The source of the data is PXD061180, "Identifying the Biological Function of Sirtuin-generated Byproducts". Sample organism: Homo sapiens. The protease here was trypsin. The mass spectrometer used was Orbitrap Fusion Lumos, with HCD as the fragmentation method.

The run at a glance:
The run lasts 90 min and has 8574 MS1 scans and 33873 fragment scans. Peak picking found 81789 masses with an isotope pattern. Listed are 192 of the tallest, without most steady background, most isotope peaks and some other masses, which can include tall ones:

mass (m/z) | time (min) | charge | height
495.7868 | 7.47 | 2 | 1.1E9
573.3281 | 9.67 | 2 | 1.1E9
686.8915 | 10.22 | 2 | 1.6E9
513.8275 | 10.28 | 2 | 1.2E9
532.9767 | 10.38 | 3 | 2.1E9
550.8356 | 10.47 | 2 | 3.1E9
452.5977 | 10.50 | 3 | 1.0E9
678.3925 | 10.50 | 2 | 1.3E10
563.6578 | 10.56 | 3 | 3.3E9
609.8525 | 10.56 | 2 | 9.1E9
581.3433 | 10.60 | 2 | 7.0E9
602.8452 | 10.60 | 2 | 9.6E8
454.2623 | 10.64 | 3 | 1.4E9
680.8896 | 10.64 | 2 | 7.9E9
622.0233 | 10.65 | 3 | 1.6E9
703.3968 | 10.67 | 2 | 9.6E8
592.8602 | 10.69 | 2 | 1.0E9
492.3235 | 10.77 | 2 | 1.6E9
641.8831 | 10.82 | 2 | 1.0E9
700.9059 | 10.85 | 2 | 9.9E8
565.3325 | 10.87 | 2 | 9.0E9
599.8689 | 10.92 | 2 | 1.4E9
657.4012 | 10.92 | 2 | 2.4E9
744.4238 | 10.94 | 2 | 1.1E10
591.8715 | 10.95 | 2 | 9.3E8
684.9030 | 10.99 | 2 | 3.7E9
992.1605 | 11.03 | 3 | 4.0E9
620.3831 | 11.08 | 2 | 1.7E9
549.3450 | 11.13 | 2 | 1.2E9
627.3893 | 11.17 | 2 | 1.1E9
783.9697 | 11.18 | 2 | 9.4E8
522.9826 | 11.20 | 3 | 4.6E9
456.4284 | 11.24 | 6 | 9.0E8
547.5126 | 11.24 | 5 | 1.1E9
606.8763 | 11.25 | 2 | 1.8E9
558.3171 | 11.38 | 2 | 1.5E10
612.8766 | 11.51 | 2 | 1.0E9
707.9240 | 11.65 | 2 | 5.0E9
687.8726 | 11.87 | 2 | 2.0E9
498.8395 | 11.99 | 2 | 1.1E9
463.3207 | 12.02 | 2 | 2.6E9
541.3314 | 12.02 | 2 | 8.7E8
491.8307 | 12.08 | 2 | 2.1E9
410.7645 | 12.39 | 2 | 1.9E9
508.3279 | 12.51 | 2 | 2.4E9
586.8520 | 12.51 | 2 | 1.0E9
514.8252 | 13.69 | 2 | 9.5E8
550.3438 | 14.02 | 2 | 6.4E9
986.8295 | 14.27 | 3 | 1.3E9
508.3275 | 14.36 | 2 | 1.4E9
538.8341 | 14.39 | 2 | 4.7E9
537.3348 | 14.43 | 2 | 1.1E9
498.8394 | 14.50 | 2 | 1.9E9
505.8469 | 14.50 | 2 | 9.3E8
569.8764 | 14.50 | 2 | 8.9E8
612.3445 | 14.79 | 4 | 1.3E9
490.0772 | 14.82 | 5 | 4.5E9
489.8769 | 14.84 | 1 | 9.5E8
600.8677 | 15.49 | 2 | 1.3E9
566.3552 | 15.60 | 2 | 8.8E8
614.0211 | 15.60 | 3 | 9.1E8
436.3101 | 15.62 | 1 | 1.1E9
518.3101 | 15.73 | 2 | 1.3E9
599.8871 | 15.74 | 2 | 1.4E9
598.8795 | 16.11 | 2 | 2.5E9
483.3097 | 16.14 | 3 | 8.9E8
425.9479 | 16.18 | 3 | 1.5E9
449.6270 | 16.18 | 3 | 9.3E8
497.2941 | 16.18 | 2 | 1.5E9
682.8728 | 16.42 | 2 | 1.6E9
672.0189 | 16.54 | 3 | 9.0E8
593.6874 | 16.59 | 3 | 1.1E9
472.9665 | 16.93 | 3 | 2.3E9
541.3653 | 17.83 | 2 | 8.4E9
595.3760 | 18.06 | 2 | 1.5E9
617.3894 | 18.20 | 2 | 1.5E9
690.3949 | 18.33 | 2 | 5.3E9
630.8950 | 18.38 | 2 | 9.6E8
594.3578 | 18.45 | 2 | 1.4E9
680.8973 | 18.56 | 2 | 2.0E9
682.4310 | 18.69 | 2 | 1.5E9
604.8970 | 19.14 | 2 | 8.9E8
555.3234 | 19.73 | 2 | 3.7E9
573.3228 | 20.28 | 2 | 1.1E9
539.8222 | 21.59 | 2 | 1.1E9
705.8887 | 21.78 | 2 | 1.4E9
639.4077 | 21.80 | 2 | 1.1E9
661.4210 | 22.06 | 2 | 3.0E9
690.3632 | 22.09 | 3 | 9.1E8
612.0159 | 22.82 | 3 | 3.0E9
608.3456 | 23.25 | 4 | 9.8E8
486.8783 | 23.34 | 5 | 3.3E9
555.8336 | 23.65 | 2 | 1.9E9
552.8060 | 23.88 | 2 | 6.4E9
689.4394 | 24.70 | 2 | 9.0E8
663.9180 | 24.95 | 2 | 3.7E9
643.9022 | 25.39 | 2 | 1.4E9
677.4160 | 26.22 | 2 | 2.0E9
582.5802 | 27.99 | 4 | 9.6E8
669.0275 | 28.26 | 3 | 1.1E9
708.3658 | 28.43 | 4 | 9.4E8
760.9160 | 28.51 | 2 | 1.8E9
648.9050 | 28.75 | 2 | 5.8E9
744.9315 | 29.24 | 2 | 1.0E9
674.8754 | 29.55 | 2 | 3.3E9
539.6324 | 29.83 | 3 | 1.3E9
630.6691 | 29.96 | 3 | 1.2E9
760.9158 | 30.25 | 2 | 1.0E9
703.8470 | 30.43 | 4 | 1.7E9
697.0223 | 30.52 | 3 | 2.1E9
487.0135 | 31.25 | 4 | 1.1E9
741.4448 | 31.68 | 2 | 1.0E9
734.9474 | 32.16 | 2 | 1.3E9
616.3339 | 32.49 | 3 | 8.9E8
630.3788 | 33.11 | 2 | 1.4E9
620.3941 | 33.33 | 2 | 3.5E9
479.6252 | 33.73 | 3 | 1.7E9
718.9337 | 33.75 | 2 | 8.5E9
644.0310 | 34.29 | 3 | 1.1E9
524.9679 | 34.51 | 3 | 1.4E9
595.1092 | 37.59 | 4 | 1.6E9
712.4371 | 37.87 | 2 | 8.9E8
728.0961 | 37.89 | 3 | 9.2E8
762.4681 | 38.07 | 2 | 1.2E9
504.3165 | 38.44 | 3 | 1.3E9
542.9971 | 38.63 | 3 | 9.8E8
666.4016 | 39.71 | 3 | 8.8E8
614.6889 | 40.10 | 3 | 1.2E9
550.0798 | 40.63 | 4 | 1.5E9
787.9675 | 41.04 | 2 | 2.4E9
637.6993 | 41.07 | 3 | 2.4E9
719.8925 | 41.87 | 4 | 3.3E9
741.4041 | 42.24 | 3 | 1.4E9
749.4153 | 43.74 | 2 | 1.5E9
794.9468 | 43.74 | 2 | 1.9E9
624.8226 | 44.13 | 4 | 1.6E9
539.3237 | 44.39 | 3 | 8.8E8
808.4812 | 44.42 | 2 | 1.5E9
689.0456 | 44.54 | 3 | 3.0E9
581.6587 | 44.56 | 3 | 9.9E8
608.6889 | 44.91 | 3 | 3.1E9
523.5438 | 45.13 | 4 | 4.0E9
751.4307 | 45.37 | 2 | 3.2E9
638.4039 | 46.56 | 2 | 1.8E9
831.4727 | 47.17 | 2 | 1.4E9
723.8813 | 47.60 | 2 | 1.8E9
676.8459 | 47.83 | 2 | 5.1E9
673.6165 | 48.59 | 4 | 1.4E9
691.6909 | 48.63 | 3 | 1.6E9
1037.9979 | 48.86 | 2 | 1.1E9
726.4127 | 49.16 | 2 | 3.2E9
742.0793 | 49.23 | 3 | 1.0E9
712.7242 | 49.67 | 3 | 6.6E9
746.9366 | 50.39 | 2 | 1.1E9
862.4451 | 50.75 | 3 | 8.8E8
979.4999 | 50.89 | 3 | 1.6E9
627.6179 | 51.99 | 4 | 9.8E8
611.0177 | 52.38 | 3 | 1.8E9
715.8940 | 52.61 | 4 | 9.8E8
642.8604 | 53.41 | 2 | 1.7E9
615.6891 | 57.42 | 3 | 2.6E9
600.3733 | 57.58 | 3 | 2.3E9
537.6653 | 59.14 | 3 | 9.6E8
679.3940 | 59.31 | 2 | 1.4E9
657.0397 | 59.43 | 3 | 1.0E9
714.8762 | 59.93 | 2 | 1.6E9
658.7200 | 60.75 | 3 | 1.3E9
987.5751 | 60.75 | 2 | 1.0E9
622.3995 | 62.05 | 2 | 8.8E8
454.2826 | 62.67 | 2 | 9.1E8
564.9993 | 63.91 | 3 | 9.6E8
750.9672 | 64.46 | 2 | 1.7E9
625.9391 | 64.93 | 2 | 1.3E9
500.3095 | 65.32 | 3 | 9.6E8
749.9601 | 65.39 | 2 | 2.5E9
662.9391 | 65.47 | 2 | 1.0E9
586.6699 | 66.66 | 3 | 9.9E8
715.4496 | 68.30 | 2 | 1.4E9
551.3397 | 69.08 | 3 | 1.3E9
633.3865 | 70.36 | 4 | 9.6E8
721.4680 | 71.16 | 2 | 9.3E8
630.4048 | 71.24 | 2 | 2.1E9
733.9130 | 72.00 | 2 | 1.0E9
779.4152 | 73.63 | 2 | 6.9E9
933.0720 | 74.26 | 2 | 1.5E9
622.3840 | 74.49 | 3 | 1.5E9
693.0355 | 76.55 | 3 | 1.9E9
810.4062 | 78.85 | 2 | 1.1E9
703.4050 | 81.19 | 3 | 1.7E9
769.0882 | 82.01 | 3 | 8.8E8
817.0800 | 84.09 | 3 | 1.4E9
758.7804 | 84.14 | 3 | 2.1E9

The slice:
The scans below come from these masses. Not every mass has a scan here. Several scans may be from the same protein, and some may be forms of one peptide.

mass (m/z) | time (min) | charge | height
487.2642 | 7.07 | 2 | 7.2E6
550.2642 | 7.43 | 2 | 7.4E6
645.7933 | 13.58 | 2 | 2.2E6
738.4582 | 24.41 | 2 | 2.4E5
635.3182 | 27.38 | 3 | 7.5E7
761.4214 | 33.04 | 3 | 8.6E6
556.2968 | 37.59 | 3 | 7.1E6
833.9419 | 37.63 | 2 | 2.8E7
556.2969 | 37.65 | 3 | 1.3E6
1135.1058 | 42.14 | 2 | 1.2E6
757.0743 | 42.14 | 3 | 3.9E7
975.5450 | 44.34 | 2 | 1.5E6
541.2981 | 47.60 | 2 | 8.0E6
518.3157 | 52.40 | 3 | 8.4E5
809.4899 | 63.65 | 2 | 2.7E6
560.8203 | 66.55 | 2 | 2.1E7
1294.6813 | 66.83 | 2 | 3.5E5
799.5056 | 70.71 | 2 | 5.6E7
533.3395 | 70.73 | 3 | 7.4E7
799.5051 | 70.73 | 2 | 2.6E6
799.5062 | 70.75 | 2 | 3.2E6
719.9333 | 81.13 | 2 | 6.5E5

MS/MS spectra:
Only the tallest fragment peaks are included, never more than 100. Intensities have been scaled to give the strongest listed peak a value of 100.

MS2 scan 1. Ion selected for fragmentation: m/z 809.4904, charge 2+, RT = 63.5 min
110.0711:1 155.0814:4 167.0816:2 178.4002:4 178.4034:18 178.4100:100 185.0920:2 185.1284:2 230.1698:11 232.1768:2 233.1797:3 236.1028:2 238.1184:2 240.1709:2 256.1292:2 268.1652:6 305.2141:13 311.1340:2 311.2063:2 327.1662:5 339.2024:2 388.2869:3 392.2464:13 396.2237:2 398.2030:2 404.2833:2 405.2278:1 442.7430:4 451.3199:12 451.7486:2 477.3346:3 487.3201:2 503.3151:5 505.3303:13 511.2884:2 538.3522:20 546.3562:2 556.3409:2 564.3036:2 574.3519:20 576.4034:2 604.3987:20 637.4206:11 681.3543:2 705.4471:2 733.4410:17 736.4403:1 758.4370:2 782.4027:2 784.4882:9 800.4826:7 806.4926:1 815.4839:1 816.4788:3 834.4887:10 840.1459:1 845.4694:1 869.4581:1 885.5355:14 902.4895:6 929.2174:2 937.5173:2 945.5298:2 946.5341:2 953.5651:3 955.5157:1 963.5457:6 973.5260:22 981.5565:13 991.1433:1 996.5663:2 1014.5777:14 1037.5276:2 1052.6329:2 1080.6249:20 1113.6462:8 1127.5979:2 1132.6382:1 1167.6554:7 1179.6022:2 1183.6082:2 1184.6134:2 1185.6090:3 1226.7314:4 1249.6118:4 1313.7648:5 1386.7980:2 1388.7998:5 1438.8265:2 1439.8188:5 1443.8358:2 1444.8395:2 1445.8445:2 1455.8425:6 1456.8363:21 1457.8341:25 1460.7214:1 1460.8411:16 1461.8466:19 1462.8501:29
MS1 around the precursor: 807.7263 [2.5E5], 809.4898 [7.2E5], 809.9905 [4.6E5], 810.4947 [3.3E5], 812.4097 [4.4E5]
Explained peaks:
305.2141: cleaved tag
392.2464: b(1)
451.3199: y(1)
477.3346: a(2)
487.3201: b(2)-H2O
505.3303: b(2)
538.3522: y(2)
576.4034: a(3)
604.3987: b(3)
637.4206: y(3)
705.4471: a(4)
733.4410: b(4)
784.4882: y(4)
800.4826: p-H2O++
806.4926: a(5)
816.4788: b(5)-H2O
834.4887: b(5)
885.5355: y(5)
953.5651: a(6)
963.5457: b(6)-H2O
981.5565: b(6)
996.5663: y(6)-H2O
1014.5777: y(6)
1052.6329: a(7)
1080.6249: b(7)
1113.6462: y(7)
1167.6554: b(8)
1226.7314: y(8)
Candidate: (tmtpro)-SLVETFVSK(tmtpro)
Reliability: very high, 99%

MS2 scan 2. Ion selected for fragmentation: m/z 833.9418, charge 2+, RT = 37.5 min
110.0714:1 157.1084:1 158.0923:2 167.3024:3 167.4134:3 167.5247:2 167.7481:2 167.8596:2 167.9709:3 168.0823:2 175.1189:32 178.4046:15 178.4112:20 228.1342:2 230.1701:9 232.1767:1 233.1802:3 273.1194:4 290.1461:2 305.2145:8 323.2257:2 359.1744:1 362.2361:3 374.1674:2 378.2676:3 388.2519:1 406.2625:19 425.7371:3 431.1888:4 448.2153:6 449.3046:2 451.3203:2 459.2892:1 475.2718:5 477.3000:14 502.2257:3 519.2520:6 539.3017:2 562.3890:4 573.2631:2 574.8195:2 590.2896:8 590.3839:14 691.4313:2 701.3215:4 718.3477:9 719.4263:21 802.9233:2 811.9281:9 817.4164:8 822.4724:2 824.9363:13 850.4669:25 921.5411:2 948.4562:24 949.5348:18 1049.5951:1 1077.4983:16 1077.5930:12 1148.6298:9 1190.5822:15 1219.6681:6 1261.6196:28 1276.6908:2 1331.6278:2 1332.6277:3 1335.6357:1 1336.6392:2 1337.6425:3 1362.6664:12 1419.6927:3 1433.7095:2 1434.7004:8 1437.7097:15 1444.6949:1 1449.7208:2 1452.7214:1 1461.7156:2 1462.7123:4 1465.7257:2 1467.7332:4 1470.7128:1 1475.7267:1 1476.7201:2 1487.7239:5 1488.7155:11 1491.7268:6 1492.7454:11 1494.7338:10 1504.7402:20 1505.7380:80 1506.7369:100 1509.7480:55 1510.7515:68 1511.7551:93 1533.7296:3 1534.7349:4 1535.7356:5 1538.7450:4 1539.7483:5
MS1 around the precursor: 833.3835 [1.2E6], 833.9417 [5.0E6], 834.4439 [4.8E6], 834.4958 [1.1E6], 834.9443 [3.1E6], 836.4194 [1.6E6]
Explained peaks:
157.1084: y(1)-H2O
158.0923: y(1)-NH3
175.1189: y(1)
273.1194: y(2)-NH3
290.1461: y(2)
305.2145: cleaved tag
359.1744: internal-MVQ
374.1674: y(3)-NH3
378.2676: a(1)
406.2625: b(1)
431.1888: y(4)-NH3
448.2153: y(4)
449.3046: a(2)
459.2892: b(2)-H2O
477.3000: b(2)
502.2257: y(5)-NH3
519.2520: y(5)
562.3890: a(3)
573.2631: y(6)-NH3
590.2896: y(6)
590.3839: b(3)
691.4313: a(4)
701.3215: y(7)-NH3
718.3477: y(7)
719.4263: b(4)
817.4164: y(8)
822.4724: a(5)
824.9363: p-H2O++
850.4669: b(5)
921.5411: a(6)
948.4562: y(9)
949.5348: b(6)
1049.5951: a(7)
1077.4983: y(10)
1077.5930: b(7)
1148.6298: b(8)
1190.5822: y(11)
1219.6681: b(9)
1261.6196: y(12)
1276.6908: b(10)
1475.7267: b(12)-NH3
1476.7201: b(12)-NH3 13C
Candidate: (tmtpro)-TALEMVQAAGTDR
Reliability: very high, 99%

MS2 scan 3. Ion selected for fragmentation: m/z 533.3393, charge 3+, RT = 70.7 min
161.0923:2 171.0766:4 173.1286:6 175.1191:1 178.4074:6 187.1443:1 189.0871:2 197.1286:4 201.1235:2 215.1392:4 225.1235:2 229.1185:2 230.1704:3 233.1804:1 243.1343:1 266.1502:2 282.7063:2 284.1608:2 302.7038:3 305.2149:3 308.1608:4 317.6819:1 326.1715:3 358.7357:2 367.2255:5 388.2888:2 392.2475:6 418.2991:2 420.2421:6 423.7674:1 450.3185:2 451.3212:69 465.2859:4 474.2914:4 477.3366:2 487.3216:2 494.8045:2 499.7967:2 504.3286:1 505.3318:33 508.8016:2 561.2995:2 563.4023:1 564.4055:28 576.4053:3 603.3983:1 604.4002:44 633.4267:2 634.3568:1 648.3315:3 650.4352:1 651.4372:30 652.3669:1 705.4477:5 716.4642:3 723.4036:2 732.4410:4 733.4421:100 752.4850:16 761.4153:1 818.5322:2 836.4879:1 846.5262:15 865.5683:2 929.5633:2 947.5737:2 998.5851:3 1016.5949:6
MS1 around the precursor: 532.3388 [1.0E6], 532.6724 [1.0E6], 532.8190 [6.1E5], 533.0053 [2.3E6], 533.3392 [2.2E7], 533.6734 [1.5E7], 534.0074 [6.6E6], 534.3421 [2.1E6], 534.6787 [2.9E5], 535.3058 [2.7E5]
Explained peaks:
161.0923: internal-TS-CO
171.0766: internal-TS-H2O
173.1286: internal-SL-CO
187.1443: internal-LT-CO
189.0871: internal-TS
197.1286: internal-LT-H2O
201.1235: internal-SL
215.1392: internal-LT
225.1235: internal-EL-H2O
229.1185: internal-VE
243.1343: internal-EL
282.7063: y(2)++
305.2149: cleaved tag
392.2475: b(1)
451.3212: y(1)
477.3366: a(2)
487.3216: b(2)-H2O
505.3318: b(2)
564.4055: y(2)
576.4053: a(3)
604.4002: b(3)
633.4267: y(3)-H2O
651.4372: y(3)
705.4477: a(4)
733.4421: b(4)
752.4850: y(4)
818.5322: a(5)
846.5262: b(5)
865.5683: y(5)
929.5633: b(6)-H2O
947.5737: b(6)
1016.5949: b(7)-H2O
Candidate: (tmtpro)-SLVELTSLK(tmtpro)
Reliability: very high, 99%

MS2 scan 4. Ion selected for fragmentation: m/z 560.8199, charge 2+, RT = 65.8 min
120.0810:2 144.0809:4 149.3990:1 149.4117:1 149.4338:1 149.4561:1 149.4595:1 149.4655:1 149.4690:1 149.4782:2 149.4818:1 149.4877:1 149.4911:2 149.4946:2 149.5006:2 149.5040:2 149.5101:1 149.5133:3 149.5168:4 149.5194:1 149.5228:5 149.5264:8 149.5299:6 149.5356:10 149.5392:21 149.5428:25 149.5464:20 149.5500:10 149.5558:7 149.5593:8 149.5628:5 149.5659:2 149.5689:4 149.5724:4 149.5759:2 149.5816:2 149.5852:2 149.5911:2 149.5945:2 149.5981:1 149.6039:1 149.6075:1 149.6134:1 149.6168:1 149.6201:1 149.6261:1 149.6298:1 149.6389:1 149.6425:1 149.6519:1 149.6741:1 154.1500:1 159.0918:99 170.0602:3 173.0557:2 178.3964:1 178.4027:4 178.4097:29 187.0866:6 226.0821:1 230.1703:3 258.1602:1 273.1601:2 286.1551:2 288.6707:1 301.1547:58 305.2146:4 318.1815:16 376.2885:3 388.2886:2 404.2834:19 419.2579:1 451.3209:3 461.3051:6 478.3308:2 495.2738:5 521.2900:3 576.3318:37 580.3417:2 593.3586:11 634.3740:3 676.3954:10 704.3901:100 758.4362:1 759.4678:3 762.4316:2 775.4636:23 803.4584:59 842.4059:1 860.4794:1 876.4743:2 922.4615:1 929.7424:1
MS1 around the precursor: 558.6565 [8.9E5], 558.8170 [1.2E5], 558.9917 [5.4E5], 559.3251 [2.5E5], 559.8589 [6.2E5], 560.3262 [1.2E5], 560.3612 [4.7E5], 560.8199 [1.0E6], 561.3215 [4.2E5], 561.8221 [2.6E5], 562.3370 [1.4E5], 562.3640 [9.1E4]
Explained peaks:
159.0918: immonium W
173.0557: internal-GD
258.1602: internal-VW-CO
286.1551: internal-VW
305.2146: cleaved tag
318.1815: y(2)
376.2885: a(1)
404.2834: b(1)
461.3051: b(2)
576.3318: b(3)
676.3954: a(4)
704.3901: b(4)
775.4636: a(5)
803.4584: b(5)
Candidate: (tmtpro)-VGDQVWL
Reliability: high, 85%

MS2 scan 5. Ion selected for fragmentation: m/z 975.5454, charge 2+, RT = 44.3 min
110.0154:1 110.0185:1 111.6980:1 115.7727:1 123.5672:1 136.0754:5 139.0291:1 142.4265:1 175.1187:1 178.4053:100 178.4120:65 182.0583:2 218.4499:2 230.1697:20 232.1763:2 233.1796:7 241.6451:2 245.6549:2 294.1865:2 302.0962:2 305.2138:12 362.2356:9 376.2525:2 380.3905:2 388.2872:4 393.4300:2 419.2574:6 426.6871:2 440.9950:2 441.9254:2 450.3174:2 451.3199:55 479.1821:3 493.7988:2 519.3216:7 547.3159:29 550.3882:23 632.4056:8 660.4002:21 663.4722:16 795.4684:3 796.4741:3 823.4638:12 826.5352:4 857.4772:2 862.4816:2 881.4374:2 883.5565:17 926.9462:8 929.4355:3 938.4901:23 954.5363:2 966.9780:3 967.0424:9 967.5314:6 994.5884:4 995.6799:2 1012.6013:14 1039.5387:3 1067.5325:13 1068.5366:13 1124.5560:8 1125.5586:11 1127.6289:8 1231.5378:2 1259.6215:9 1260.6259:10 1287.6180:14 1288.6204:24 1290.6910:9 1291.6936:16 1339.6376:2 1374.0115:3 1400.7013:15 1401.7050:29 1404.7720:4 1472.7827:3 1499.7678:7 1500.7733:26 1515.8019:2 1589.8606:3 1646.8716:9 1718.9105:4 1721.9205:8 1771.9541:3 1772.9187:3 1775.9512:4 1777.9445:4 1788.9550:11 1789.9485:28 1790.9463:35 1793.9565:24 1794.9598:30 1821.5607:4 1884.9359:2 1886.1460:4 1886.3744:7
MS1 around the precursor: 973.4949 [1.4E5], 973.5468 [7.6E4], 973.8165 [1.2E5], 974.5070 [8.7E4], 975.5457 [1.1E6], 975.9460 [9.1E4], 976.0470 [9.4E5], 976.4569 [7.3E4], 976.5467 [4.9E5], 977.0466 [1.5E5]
Explained peaks:
136.0754: immonium Y
302.0962: internal-DEG
305.2138: cleaved tag
362.2356: b(1)
419.2574: b(2)
451.3199: y(1)
519.3216: a(3)
547.3159: b(3)
550.3882: y(2)
632.4056: a(4)
660.4002: b(4)
663.4722: y(3)
795.4684: a(5)
823.4638: b(5)
826.5352: y(4)
883.5565: y(5)
938.4901: b(6)
994.5884: y(6)-H2O
1012.6013: y(6)
1039.5387: a(7)
1067.5325: b(7)
1068.5366: b(7) 13C
1124.5560: b(8)
1125.5586: b(8) 13C
1127.6289: y(7)
1259.6215: a(9)
1260.6259: a(9) 13C
1287.6180: b(9)
1290.6910: y(8)
1400.7013: b(10)
1499.7678: b(11)
Candidate: (tmtpro)-GGQIYDEGYLVK(tmtpro)
Reliability: very high, 99%

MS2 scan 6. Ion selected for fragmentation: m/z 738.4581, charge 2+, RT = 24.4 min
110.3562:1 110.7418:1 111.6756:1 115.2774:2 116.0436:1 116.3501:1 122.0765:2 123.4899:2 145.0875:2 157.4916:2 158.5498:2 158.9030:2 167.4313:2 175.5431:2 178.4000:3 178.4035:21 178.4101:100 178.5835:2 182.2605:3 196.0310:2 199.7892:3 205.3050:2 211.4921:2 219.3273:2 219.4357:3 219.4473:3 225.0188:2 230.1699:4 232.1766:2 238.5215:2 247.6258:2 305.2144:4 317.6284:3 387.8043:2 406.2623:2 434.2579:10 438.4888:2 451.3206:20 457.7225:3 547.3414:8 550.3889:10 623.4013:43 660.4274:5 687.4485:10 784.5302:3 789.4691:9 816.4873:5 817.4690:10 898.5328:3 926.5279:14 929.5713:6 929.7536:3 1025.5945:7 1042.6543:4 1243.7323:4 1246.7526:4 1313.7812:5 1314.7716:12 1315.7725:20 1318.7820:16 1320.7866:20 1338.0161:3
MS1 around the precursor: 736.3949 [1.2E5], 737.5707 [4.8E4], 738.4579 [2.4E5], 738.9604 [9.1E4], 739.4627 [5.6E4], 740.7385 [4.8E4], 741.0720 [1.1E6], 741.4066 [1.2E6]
Explained peaks:
305.2144: cleaved tag
406.2623: a(1)
434.2579: b(1)
451.3206: y(1)
547.3414: b(2)
660.4274: b(3)
816.4873: y(4)
929.5713: y(5)
1025.5945: b(6)
1042.6543: y(6)
Candidate: (tmtpro)-ELLDLHK(tmtpro)
Reliability: moderate, 80%

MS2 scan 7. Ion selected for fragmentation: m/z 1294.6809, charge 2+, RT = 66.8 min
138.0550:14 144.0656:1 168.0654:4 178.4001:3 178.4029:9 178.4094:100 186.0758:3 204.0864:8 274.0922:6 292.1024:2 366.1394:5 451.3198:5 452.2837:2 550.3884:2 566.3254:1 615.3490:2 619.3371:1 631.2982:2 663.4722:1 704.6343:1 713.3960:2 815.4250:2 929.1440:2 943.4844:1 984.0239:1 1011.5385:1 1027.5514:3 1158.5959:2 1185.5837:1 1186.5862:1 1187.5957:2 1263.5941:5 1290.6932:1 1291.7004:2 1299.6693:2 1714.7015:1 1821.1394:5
Compared with scan 5, the neutral mass is about 638.27 Da heavier. Shared peaks include that scan's y(1), y(2), y(3) and y(8). Shifted by that mass: scan 5's b(3) to 1185.5837 (b(8) here).
Explained peaks:
451.3198: y(1)
452.2837: b(1)
550.3884: y(2)
615.3490: b(2)
663.4722: y(3)
815.4250: b(4)
943.4844: b(5)
1185.5837: b(8)
1186.5862: b(8) 13C
1187.5957: b(8) 13C2
1290.6932: y(8)
Candidate: (tmtpro)-FYAEQGGQIYDEGYLVK(tmtpro)
Reliability: high, 90%

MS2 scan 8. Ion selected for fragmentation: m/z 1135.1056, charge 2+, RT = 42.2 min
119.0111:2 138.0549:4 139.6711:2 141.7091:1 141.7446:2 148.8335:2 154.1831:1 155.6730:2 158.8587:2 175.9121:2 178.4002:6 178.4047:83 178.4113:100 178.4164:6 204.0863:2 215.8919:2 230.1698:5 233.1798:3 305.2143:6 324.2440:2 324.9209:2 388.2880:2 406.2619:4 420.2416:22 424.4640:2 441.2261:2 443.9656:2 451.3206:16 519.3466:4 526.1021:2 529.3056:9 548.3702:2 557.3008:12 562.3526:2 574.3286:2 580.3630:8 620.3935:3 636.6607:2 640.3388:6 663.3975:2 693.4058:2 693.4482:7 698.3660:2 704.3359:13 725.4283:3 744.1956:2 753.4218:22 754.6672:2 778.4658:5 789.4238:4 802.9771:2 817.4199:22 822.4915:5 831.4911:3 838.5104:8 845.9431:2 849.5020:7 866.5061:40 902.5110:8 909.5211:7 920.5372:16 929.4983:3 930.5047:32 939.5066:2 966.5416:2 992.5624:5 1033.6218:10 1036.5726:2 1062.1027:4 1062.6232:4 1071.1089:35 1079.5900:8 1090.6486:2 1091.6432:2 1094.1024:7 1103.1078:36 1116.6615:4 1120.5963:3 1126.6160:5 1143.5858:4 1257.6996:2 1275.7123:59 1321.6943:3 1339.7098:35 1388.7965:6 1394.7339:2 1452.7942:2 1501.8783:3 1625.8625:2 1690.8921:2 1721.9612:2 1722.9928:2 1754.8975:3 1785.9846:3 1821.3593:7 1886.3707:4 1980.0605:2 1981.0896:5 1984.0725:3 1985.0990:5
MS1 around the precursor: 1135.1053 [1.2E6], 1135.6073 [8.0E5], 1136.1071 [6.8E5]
Explained peaks:
305.2143: cleaved tag
420.2416: b(1)
451.3206: y(1)
529.3056: a(2)
557.3008: b(2)
562.3526: y(2)-H2O
580.3630: y(2)
640.3388: b(3)-CH4SO
693.4482: y(3)
704.3359: b(3)
753.4218: b(4)-CH4SO
789.4238: a(4)
817.4199: b(4)
822.4915: y(4)
866.5061: b(5)-CH4SO
902.5110: a(5)
909.5211: y(5)
930.5047: b(5)
992.5624: y(6)-CH4SO
1062.6232: b(7)-CH4SO
1079.5900: y(7)-CH4SO
1103.1078: p-CH4SO++
1126.6160: b(7)
1143.5858: y(7)
1275.7123: y(9)-CH4SO
1321.6943: y(9)-H2O
1339.7098: y(9)
1388.7965: y(10)-CH4SO
1452.7942: y(10)
1501.8783: y(11)-CH4SO
1625.8625: b(12)-CH4SO
1754.8975: b(13)-CH4SO
1785.9846: y(13)-CH4SO
Candidate: (tmtpro)-DHM(ox)LIPVSM(ox)SELEK(tmtpro)
Reliability: very high, 99%

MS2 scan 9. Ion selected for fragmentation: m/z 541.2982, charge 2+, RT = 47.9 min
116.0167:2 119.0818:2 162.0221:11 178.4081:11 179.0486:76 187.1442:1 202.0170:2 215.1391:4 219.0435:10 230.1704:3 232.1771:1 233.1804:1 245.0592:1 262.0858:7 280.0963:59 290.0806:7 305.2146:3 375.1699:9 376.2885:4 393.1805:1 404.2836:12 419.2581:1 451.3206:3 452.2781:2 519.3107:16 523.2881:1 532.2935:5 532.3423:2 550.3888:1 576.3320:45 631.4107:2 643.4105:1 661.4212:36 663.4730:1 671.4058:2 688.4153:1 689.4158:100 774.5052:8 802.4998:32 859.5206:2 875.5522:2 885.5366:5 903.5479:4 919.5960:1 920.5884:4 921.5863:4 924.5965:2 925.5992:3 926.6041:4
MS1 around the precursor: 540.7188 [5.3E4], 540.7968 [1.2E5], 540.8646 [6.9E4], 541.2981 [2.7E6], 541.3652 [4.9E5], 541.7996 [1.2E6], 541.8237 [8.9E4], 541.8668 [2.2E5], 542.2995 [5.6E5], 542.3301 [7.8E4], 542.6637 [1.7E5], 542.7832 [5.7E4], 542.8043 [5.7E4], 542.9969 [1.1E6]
Explained peaks:
179.0486: y(1)
187.1442: internal-LT-CO
215.1391: internal-LT
262.0858: y(2)-H2O
280.0963: y(2)
305.2146: cleaved tag
375.1699: y(3)-H2O
376.2885: a(1)
393.1805: y(3)
404.2836: b(1)
519.3107: b(2)
532.2935: p-H2O++
576.3320: b(3)
661.4212: a(4)
671.4058: b(4)-H2O
689.4158: b(4)
774.5052: a(5)
802.4998: b(5)
875.5522: a(6)
885.5366: b(6)-H2O
903.5479: b(6)
Candidate: (tmtpro)-VDGLLTC(cam)
Reliability: very high, 99%

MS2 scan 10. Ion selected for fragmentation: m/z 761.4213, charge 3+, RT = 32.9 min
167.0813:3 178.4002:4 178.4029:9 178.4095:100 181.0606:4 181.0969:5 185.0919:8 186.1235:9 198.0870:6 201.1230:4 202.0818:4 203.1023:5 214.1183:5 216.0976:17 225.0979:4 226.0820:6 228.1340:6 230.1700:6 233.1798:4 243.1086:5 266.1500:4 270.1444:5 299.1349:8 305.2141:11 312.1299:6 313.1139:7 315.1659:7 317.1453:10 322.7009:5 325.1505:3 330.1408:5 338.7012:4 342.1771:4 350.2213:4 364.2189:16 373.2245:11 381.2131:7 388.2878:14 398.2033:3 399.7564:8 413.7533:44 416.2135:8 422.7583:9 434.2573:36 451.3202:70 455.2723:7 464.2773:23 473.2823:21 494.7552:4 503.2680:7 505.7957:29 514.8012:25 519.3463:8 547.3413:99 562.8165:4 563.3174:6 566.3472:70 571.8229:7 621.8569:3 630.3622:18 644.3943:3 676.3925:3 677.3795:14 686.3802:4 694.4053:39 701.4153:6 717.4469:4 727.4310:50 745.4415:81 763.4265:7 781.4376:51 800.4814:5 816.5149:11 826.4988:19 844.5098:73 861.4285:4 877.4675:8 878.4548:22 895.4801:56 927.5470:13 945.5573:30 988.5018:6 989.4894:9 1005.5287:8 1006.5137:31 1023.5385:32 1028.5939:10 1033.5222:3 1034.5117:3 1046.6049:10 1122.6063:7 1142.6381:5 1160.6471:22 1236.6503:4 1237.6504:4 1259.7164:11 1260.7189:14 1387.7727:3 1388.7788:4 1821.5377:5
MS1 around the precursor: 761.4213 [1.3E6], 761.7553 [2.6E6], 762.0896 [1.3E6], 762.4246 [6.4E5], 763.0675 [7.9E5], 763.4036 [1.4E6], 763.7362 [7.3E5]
Explained peaks:
185.0919: internal-TT-H2O
186.1235: internal-NV-CO
198.0870: internal-TN-H2O
201.1230: internal-TV
202.0818: internal-NS
203.1023: internal-TT
214.1183: internal-NV
216.0976: internal-TN
228.1340: internal-VQ
243.1086: internal-QN
299.1349: internal-TTN-H2O
305.2141: cleaved tag
312.1299: internal-QNS-H2O
315.1659: internal-TNV
317.1453: internal-TTN
330.1408: internal-QNS
338.7012: y(3)-H2O++
342.1771: internal-NVQ
416.2135: internal-VTTN
434.2573: b(1)
451.3202: y(1)
503.2680: y(6)-H2O++
519.3463: a(2)
547.3413: b(2)
566.3472: y(2)
644.3943: b(3)
676.3925: y(3)-H2O
677.3795: y(3)-NH3
694.4053: y(3)
717.4469: a(4)
727.4310: b(4)-H2O
745.4415: b(4)
763.4265: y(4)-H2O
781.4376: y(4)
816.5149: a(5)
826.4988: b(5)-H2O
844.5098: b(5)
877.4675: y(5)-H2O
878.4548: y(5)-NH3
895.4801: y(5)
927.5470: b(6)-H2O
945.5573: b(6)
1005.5287: y(6)-H2O
1006.5137: y(6)-NH3
1023.5385: y(6)
1028.5939: b(7)-H2O
1046.6049: b(7)
1122.6063: y(7)
1142.6381: b(8)-H2O
1160.6471: b(8)
1236.6503: y(8)
1237.6504: y(8) 13C
1259.7164: b(9)
1260.7189: b(9) 13C
1387.7727: b(10)
1388.7788: b(10) 13C
Candidate: (tmtpro)-ELPTVTTNVQNSQDK(tmtpro)
Reliability: very high, 99%

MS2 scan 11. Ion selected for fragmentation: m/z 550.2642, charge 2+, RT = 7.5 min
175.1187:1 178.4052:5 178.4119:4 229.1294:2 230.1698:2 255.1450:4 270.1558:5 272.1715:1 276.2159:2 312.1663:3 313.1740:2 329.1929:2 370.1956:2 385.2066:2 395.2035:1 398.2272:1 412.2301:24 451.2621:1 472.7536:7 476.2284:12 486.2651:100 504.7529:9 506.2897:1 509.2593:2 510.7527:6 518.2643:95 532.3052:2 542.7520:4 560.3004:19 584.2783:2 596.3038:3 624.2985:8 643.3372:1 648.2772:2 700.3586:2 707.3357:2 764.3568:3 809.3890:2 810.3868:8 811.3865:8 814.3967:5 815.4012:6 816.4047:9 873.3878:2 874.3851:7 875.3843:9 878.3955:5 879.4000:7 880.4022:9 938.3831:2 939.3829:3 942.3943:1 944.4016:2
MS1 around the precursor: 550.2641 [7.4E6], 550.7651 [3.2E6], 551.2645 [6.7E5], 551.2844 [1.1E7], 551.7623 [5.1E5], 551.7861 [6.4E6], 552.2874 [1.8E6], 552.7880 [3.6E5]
Explained peaks:
175.1187: y(1)
255.1450: y(2)-NH3
272.1715: y(2)
312.1663: y(3)-NH3
329.1929: y(3)
412.2301: y(4)-CH4SO
476.2284: y(4)
518.2643: p-CH4SO++
560.3004: b(3)-CH4SO
584.2783: y(6)-CH4SO
596.3038: a(3)
624.2985: b(3)
648.2772: y(6)
707.3357: b(4)-CH4SO
764.3568: b(5)-CH4SO
Candidate: (tmtpro)-M(ox)GDM(ox)GPR
Reliability: high, 90%

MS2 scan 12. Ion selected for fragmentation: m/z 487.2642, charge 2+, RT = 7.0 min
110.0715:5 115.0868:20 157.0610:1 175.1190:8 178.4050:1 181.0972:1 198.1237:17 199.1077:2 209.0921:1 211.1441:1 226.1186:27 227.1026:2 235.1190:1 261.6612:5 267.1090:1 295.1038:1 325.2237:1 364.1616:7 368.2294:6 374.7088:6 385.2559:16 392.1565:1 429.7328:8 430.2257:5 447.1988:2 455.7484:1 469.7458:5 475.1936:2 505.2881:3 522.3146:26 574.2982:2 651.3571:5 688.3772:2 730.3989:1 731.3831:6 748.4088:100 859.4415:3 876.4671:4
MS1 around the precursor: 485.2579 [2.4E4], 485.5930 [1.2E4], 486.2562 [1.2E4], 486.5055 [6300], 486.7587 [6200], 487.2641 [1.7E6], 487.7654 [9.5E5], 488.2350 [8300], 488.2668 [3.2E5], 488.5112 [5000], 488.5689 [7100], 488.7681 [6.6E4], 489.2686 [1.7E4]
Explained peaks: none made
Candidate: unknown

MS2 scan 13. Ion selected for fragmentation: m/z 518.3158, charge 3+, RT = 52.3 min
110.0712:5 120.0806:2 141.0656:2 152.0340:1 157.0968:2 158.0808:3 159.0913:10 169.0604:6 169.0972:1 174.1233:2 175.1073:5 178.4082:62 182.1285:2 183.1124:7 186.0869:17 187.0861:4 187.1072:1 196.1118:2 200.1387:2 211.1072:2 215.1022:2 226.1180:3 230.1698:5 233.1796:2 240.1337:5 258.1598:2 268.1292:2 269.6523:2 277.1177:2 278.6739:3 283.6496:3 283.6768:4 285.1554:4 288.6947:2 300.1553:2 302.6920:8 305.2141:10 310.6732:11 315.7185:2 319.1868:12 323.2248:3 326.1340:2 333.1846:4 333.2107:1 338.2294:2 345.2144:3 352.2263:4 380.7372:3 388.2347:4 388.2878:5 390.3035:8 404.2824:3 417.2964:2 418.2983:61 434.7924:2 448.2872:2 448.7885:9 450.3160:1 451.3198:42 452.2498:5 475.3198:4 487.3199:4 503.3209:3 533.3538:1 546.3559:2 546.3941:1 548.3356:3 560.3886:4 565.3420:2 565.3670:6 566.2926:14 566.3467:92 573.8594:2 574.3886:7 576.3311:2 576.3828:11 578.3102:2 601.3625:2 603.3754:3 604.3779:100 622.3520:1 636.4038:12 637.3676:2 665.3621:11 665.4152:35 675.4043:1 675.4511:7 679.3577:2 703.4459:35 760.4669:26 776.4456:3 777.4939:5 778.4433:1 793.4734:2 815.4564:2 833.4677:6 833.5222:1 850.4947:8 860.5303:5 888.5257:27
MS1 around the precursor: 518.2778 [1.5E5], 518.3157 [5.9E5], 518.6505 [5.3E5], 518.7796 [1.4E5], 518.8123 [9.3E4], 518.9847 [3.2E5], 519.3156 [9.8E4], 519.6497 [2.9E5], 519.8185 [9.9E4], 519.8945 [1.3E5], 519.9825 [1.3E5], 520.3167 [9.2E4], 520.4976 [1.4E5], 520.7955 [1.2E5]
Explained peaks:
157.0968: internal-VG
159.0913: immonium W
186.0869: internal-GQ
187.1072: internal-VD-CO
215.1022: internal-VD
283.6768: y(2)++
285.1554: internal-VGQ
305.2141: cleaved tag
333.2107: y(3)++
388.2347: y(4)-H2O++
390.3035: a(1)
418.2983: b(1)
451.3198: y(1)
548.3356: y(2)-H2O
566.3467: y(2)
576.3828: a(2)
604.3779: b(2)
665.4152: y(3)
675.4511: a(3)
703.4459: b(3)
760.4669: b(4)
776.4456: y(4)-NH3
793.4734: y(4)
833.4677: y(5)-NH3
850.4947: y(5)
860.5303: a(5)
888.5257: b(5)
Candidate: (tmtpro)-LWVGQVDK(tmtpro)
Reliability: very high, 99%

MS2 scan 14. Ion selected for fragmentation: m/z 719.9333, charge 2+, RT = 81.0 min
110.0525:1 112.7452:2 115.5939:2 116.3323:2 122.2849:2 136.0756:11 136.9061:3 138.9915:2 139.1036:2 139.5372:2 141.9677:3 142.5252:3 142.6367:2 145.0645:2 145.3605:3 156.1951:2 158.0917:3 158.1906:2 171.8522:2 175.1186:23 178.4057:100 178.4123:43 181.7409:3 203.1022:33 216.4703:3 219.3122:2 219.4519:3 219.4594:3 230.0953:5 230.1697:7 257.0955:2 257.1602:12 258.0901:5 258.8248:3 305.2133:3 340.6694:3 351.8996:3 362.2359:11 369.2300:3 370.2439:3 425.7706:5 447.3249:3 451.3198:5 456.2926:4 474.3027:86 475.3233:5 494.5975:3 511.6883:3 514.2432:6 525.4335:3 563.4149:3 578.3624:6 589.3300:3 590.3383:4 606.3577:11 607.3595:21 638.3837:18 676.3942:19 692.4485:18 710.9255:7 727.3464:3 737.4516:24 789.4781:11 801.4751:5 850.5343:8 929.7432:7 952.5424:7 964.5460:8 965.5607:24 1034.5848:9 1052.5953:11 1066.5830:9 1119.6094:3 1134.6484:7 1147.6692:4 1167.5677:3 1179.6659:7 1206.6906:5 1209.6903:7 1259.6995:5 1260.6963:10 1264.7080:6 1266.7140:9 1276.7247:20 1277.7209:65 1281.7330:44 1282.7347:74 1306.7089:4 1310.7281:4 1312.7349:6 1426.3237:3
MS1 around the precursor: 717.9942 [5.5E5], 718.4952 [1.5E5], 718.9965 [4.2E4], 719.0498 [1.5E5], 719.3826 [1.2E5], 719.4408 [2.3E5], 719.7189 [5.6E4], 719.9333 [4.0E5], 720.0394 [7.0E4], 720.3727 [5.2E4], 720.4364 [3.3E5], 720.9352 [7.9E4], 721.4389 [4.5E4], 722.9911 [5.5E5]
Explained peaks:
136.0756: immonium Y
158.0917: y(1)-NH3
175.1186: y(1)
257.1602: y(2)-NH3
305.2133: cleaved tag
362.2359: b(1)
370.2439: y(3)-NH3
447.3249: a(2)
456.2926: y(4)-H2O
474.3027: y(4)
475.3233: b(2)
589.3300: y(5)
638.3837: b(3)
710.9255: p-H2O++
737.4516: b(4)
801.4751: y(7)
850.5343: b(5)
964.5460: y(8)
965.5607: b(6)
1034.5848: b(7)-H2O
1052.5953: b(7)
1147.6692: b(8)-H2O
Candidate: (tmtpro)-GLYVIDSIVR
Reliability: very high, 99%

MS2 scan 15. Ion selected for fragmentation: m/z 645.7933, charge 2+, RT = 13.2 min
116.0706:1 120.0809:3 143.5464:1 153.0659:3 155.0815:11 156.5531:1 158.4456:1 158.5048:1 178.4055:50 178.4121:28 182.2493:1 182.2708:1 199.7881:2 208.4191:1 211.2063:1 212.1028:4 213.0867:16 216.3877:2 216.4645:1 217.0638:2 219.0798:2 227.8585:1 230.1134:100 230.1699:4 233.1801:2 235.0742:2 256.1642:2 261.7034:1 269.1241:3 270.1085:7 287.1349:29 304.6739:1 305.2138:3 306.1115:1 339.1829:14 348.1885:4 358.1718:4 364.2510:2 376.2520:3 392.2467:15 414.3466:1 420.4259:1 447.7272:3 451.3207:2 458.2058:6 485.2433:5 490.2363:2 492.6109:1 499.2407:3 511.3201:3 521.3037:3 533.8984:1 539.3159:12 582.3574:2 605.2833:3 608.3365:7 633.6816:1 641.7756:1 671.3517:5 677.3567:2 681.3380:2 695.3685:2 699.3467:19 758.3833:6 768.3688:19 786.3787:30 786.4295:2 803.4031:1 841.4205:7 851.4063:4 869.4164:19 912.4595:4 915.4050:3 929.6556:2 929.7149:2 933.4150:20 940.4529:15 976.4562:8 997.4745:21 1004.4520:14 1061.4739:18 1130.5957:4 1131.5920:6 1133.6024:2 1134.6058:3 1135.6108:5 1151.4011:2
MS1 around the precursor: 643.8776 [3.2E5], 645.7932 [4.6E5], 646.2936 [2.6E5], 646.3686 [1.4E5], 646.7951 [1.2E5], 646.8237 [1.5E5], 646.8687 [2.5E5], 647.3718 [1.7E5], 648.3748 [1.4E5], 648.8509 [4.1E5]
Explained peaks:
120.0809: immonium F
155.0815: internal-GP
212.1028: y(2)-H2O
213.0867: y(2)-NH3
217.0638: internal-SM(ox)-H2O
219.0798: internal-M(ox)A
230.1134: y(2)
235.0742: internal-SM(ox)
269.1241: y(3)-H2O
270.1085: y(3)-NH3
287.1349: y(3)
305.2138: cleaved tag
306.1115: internal-SM(ox)A
358.1718: y(4)
364.2510: a(1)
392.2467: b(1)
511.3201: a(2)
521.3037: b(2)-H2O
539.3159: b(2)
671.3517: a(3)
681.3380: b(3)-H2O
699.3467: b(3)
758.3833: a(4)
768.3688: b(4)-H2O
786.3787: b(4)
869.4164: b(5)-CH4SO
915.4050: b(5)-H2O
933.4150: b(5)
940.4529: b(6)-CH4SO
976.4562: a(6)
997.4745: b(7)-CH4SO
1004.4520: b(6)
1061.4739: b(7)
Candidate: (tmtpro)-SFC(cam)SM(ox)AGPN
Reliability: very high, 99%

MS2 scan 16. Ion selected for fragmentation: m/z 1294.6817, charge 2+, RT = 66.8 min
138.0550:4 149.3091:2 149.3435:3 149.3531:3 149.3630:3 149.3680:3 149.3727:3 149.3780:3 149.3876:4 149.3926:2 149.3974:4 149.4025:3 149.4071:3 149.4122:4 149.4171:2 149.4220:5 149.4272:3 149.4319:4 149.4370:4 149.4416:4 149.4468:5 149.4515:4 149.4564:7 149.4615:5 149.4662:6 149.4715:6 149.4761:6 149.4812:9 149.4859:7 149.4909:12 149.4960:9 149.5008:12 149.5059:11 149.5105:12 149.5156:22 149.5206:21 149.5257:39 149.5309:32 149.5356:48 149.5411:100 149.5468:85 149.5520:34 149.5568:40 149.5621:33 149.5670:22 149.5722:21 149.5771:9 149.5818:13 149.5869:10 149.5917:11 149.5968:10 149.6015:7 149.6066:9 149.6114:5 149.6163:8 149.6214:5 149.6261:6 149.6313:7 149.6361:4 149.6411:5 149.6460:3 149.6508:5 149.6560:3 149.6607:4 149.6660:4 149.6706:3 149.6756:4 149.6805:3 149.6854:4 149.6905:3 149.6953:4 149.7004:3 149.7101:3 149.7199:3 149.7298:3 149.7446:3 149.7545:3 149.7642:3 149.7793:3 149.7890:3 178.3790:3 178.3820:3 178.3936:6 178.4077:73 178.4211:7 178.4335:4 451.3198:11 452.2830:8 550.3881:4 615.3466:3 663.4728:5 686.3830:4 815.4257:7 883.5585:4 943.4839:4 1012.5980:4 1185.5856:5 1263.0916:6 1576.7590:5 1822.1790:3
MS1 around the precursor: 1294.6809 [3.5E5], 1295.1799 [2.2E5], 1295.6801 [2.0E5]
Same precursor as scan 7 and at about the same time. Recurring here: that scan's b(1), b(2), b(4), b(5), b(8), y(1), y(2) and y(3).
Explained peaks:
451.3198: y(1)
452.2830: b(1)
550.3881: y(2)
615.3466: b(2)
663.4728: y(3)
686.3830: b(3)
815.4257: b(4)
883.5585: y(5)
943.4839: b(5)
1012.5980: y(6)
1185.5856: b(8)
1576.7590: b(11)
Candidate: (tmtpro)-FYAEQGGQIYDEGYLVK(tmtpro)
Reliability: high, 90%

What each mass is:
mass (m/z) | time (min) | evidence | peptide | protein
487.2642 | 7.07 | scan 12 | unassigned | -
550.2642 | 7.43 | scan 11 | (tmtpro)-M(ox)GDM(ox)GPR | PSPC1
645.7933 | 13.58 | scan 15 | (tmtpro)-SFC(cam)SM(ox)AGPN | DDAH1
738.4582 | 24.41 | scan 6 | (tmtpro)-ELLDLHK(tmtpro) (uncertain) | PDS5A, if the peptide is right
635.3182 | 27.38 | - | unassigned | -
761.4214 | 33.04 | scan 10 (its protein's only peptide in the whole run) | (tmtpro)-ELPTVTTNVQNSQDK(tmtpro) | RAD51AP1 (rests on one peptide)
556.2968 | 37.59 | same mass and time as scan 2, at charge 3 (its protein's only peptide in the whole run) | (tmtpro)-TALEMVQAAGTDR | POLR1D (rests on one peptide)
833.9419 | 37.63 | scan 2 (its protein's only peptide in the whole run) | (tmtpro)-TALEMVQAAGTDR | POLR1D (rests on one peptide)
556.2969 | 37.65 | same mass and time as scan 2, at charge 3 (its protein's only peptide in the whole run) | (tmtpro)-TALEMVQAAGTDR | POLR1D (rests on one peptide)
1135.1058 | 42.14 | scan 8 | (tmtpro)-DHM(ox)LIPVSM(ox)SELEK(tmtpro) | DDAH1
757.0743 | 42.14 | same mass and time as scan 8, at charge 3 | (tmtpro)-DHM(ox)LIPVSM(ox)SELEK(tmtpro) | DDAH1
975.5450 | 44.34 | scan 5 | (tmtpro)-GGQIYDEGYLVK(tmtpro) | AARS1
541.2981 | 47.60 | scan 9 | (tmtpro)-VDGLLTC(cam) | DDAH1
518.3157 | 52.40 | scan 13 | (tmtpro)-LWVGQVDK(tmtpro) | SCAF8
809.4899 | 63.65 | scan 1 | (tmtpro)-SLVETFVSK(tmtpro) | DHX29
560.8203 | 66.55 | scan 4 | (tmtpro)-VGDQVWL | AARS1 (or a close relative)
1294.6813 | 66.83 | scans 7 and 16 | (tmtpro)-FYAEQGGQIYDEGYLVK(tmtpro) | AARS1
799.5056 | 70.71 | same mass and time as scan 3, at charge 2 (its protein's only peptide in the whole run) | (tmtpro)-SLVELTSLK(tmtpro) | APRT (rests on one peptide)
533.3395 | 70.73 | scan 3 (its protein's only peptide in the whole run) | (tmtpro)-SLVELTSLK(tmtpro) | APRT (rests on one peptide)
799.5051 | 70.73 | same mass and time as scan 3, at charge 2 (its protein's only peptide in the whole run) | (tmtpro)-SLVELTSLK(tmtpro) | APRT (rests on one peptide)
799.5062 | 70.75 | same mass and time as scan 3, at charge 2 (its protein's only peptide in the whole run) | (tmtpro)-SLVELTSLK(tmtpro) | APRT (rests on one peptide)
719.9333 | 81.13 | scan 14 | (tmtpro)-GLYVIDSIVR | SCAF8 (or a close relative)

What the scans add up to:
- Scans 4, 5, 7 and 16: 3 peptides of Alanine--tRNA ligase, cytoplasmic (AARS1, P49588). These scans cover residues 534-550 and 585-591 of its 968 residues. 1 of the peptides could also come from a close relative.
- Scans 8, 9 and 15: 3 peptides of N(G),N(G)-dimethylarginine dimethylaminohydrolase 1 (DDAH1, O94760). These scans cover residues 176-184 and 254-274 of its 285 residues.
- Scans 13 and 14: 2 peptides of SR-related and CTD-associated factor 8 (SCAF8, Q9UPN6). These scans cover residues 62-71 and 479-486 of its 1271 residues. 1 of the peptides could also come from a close relative.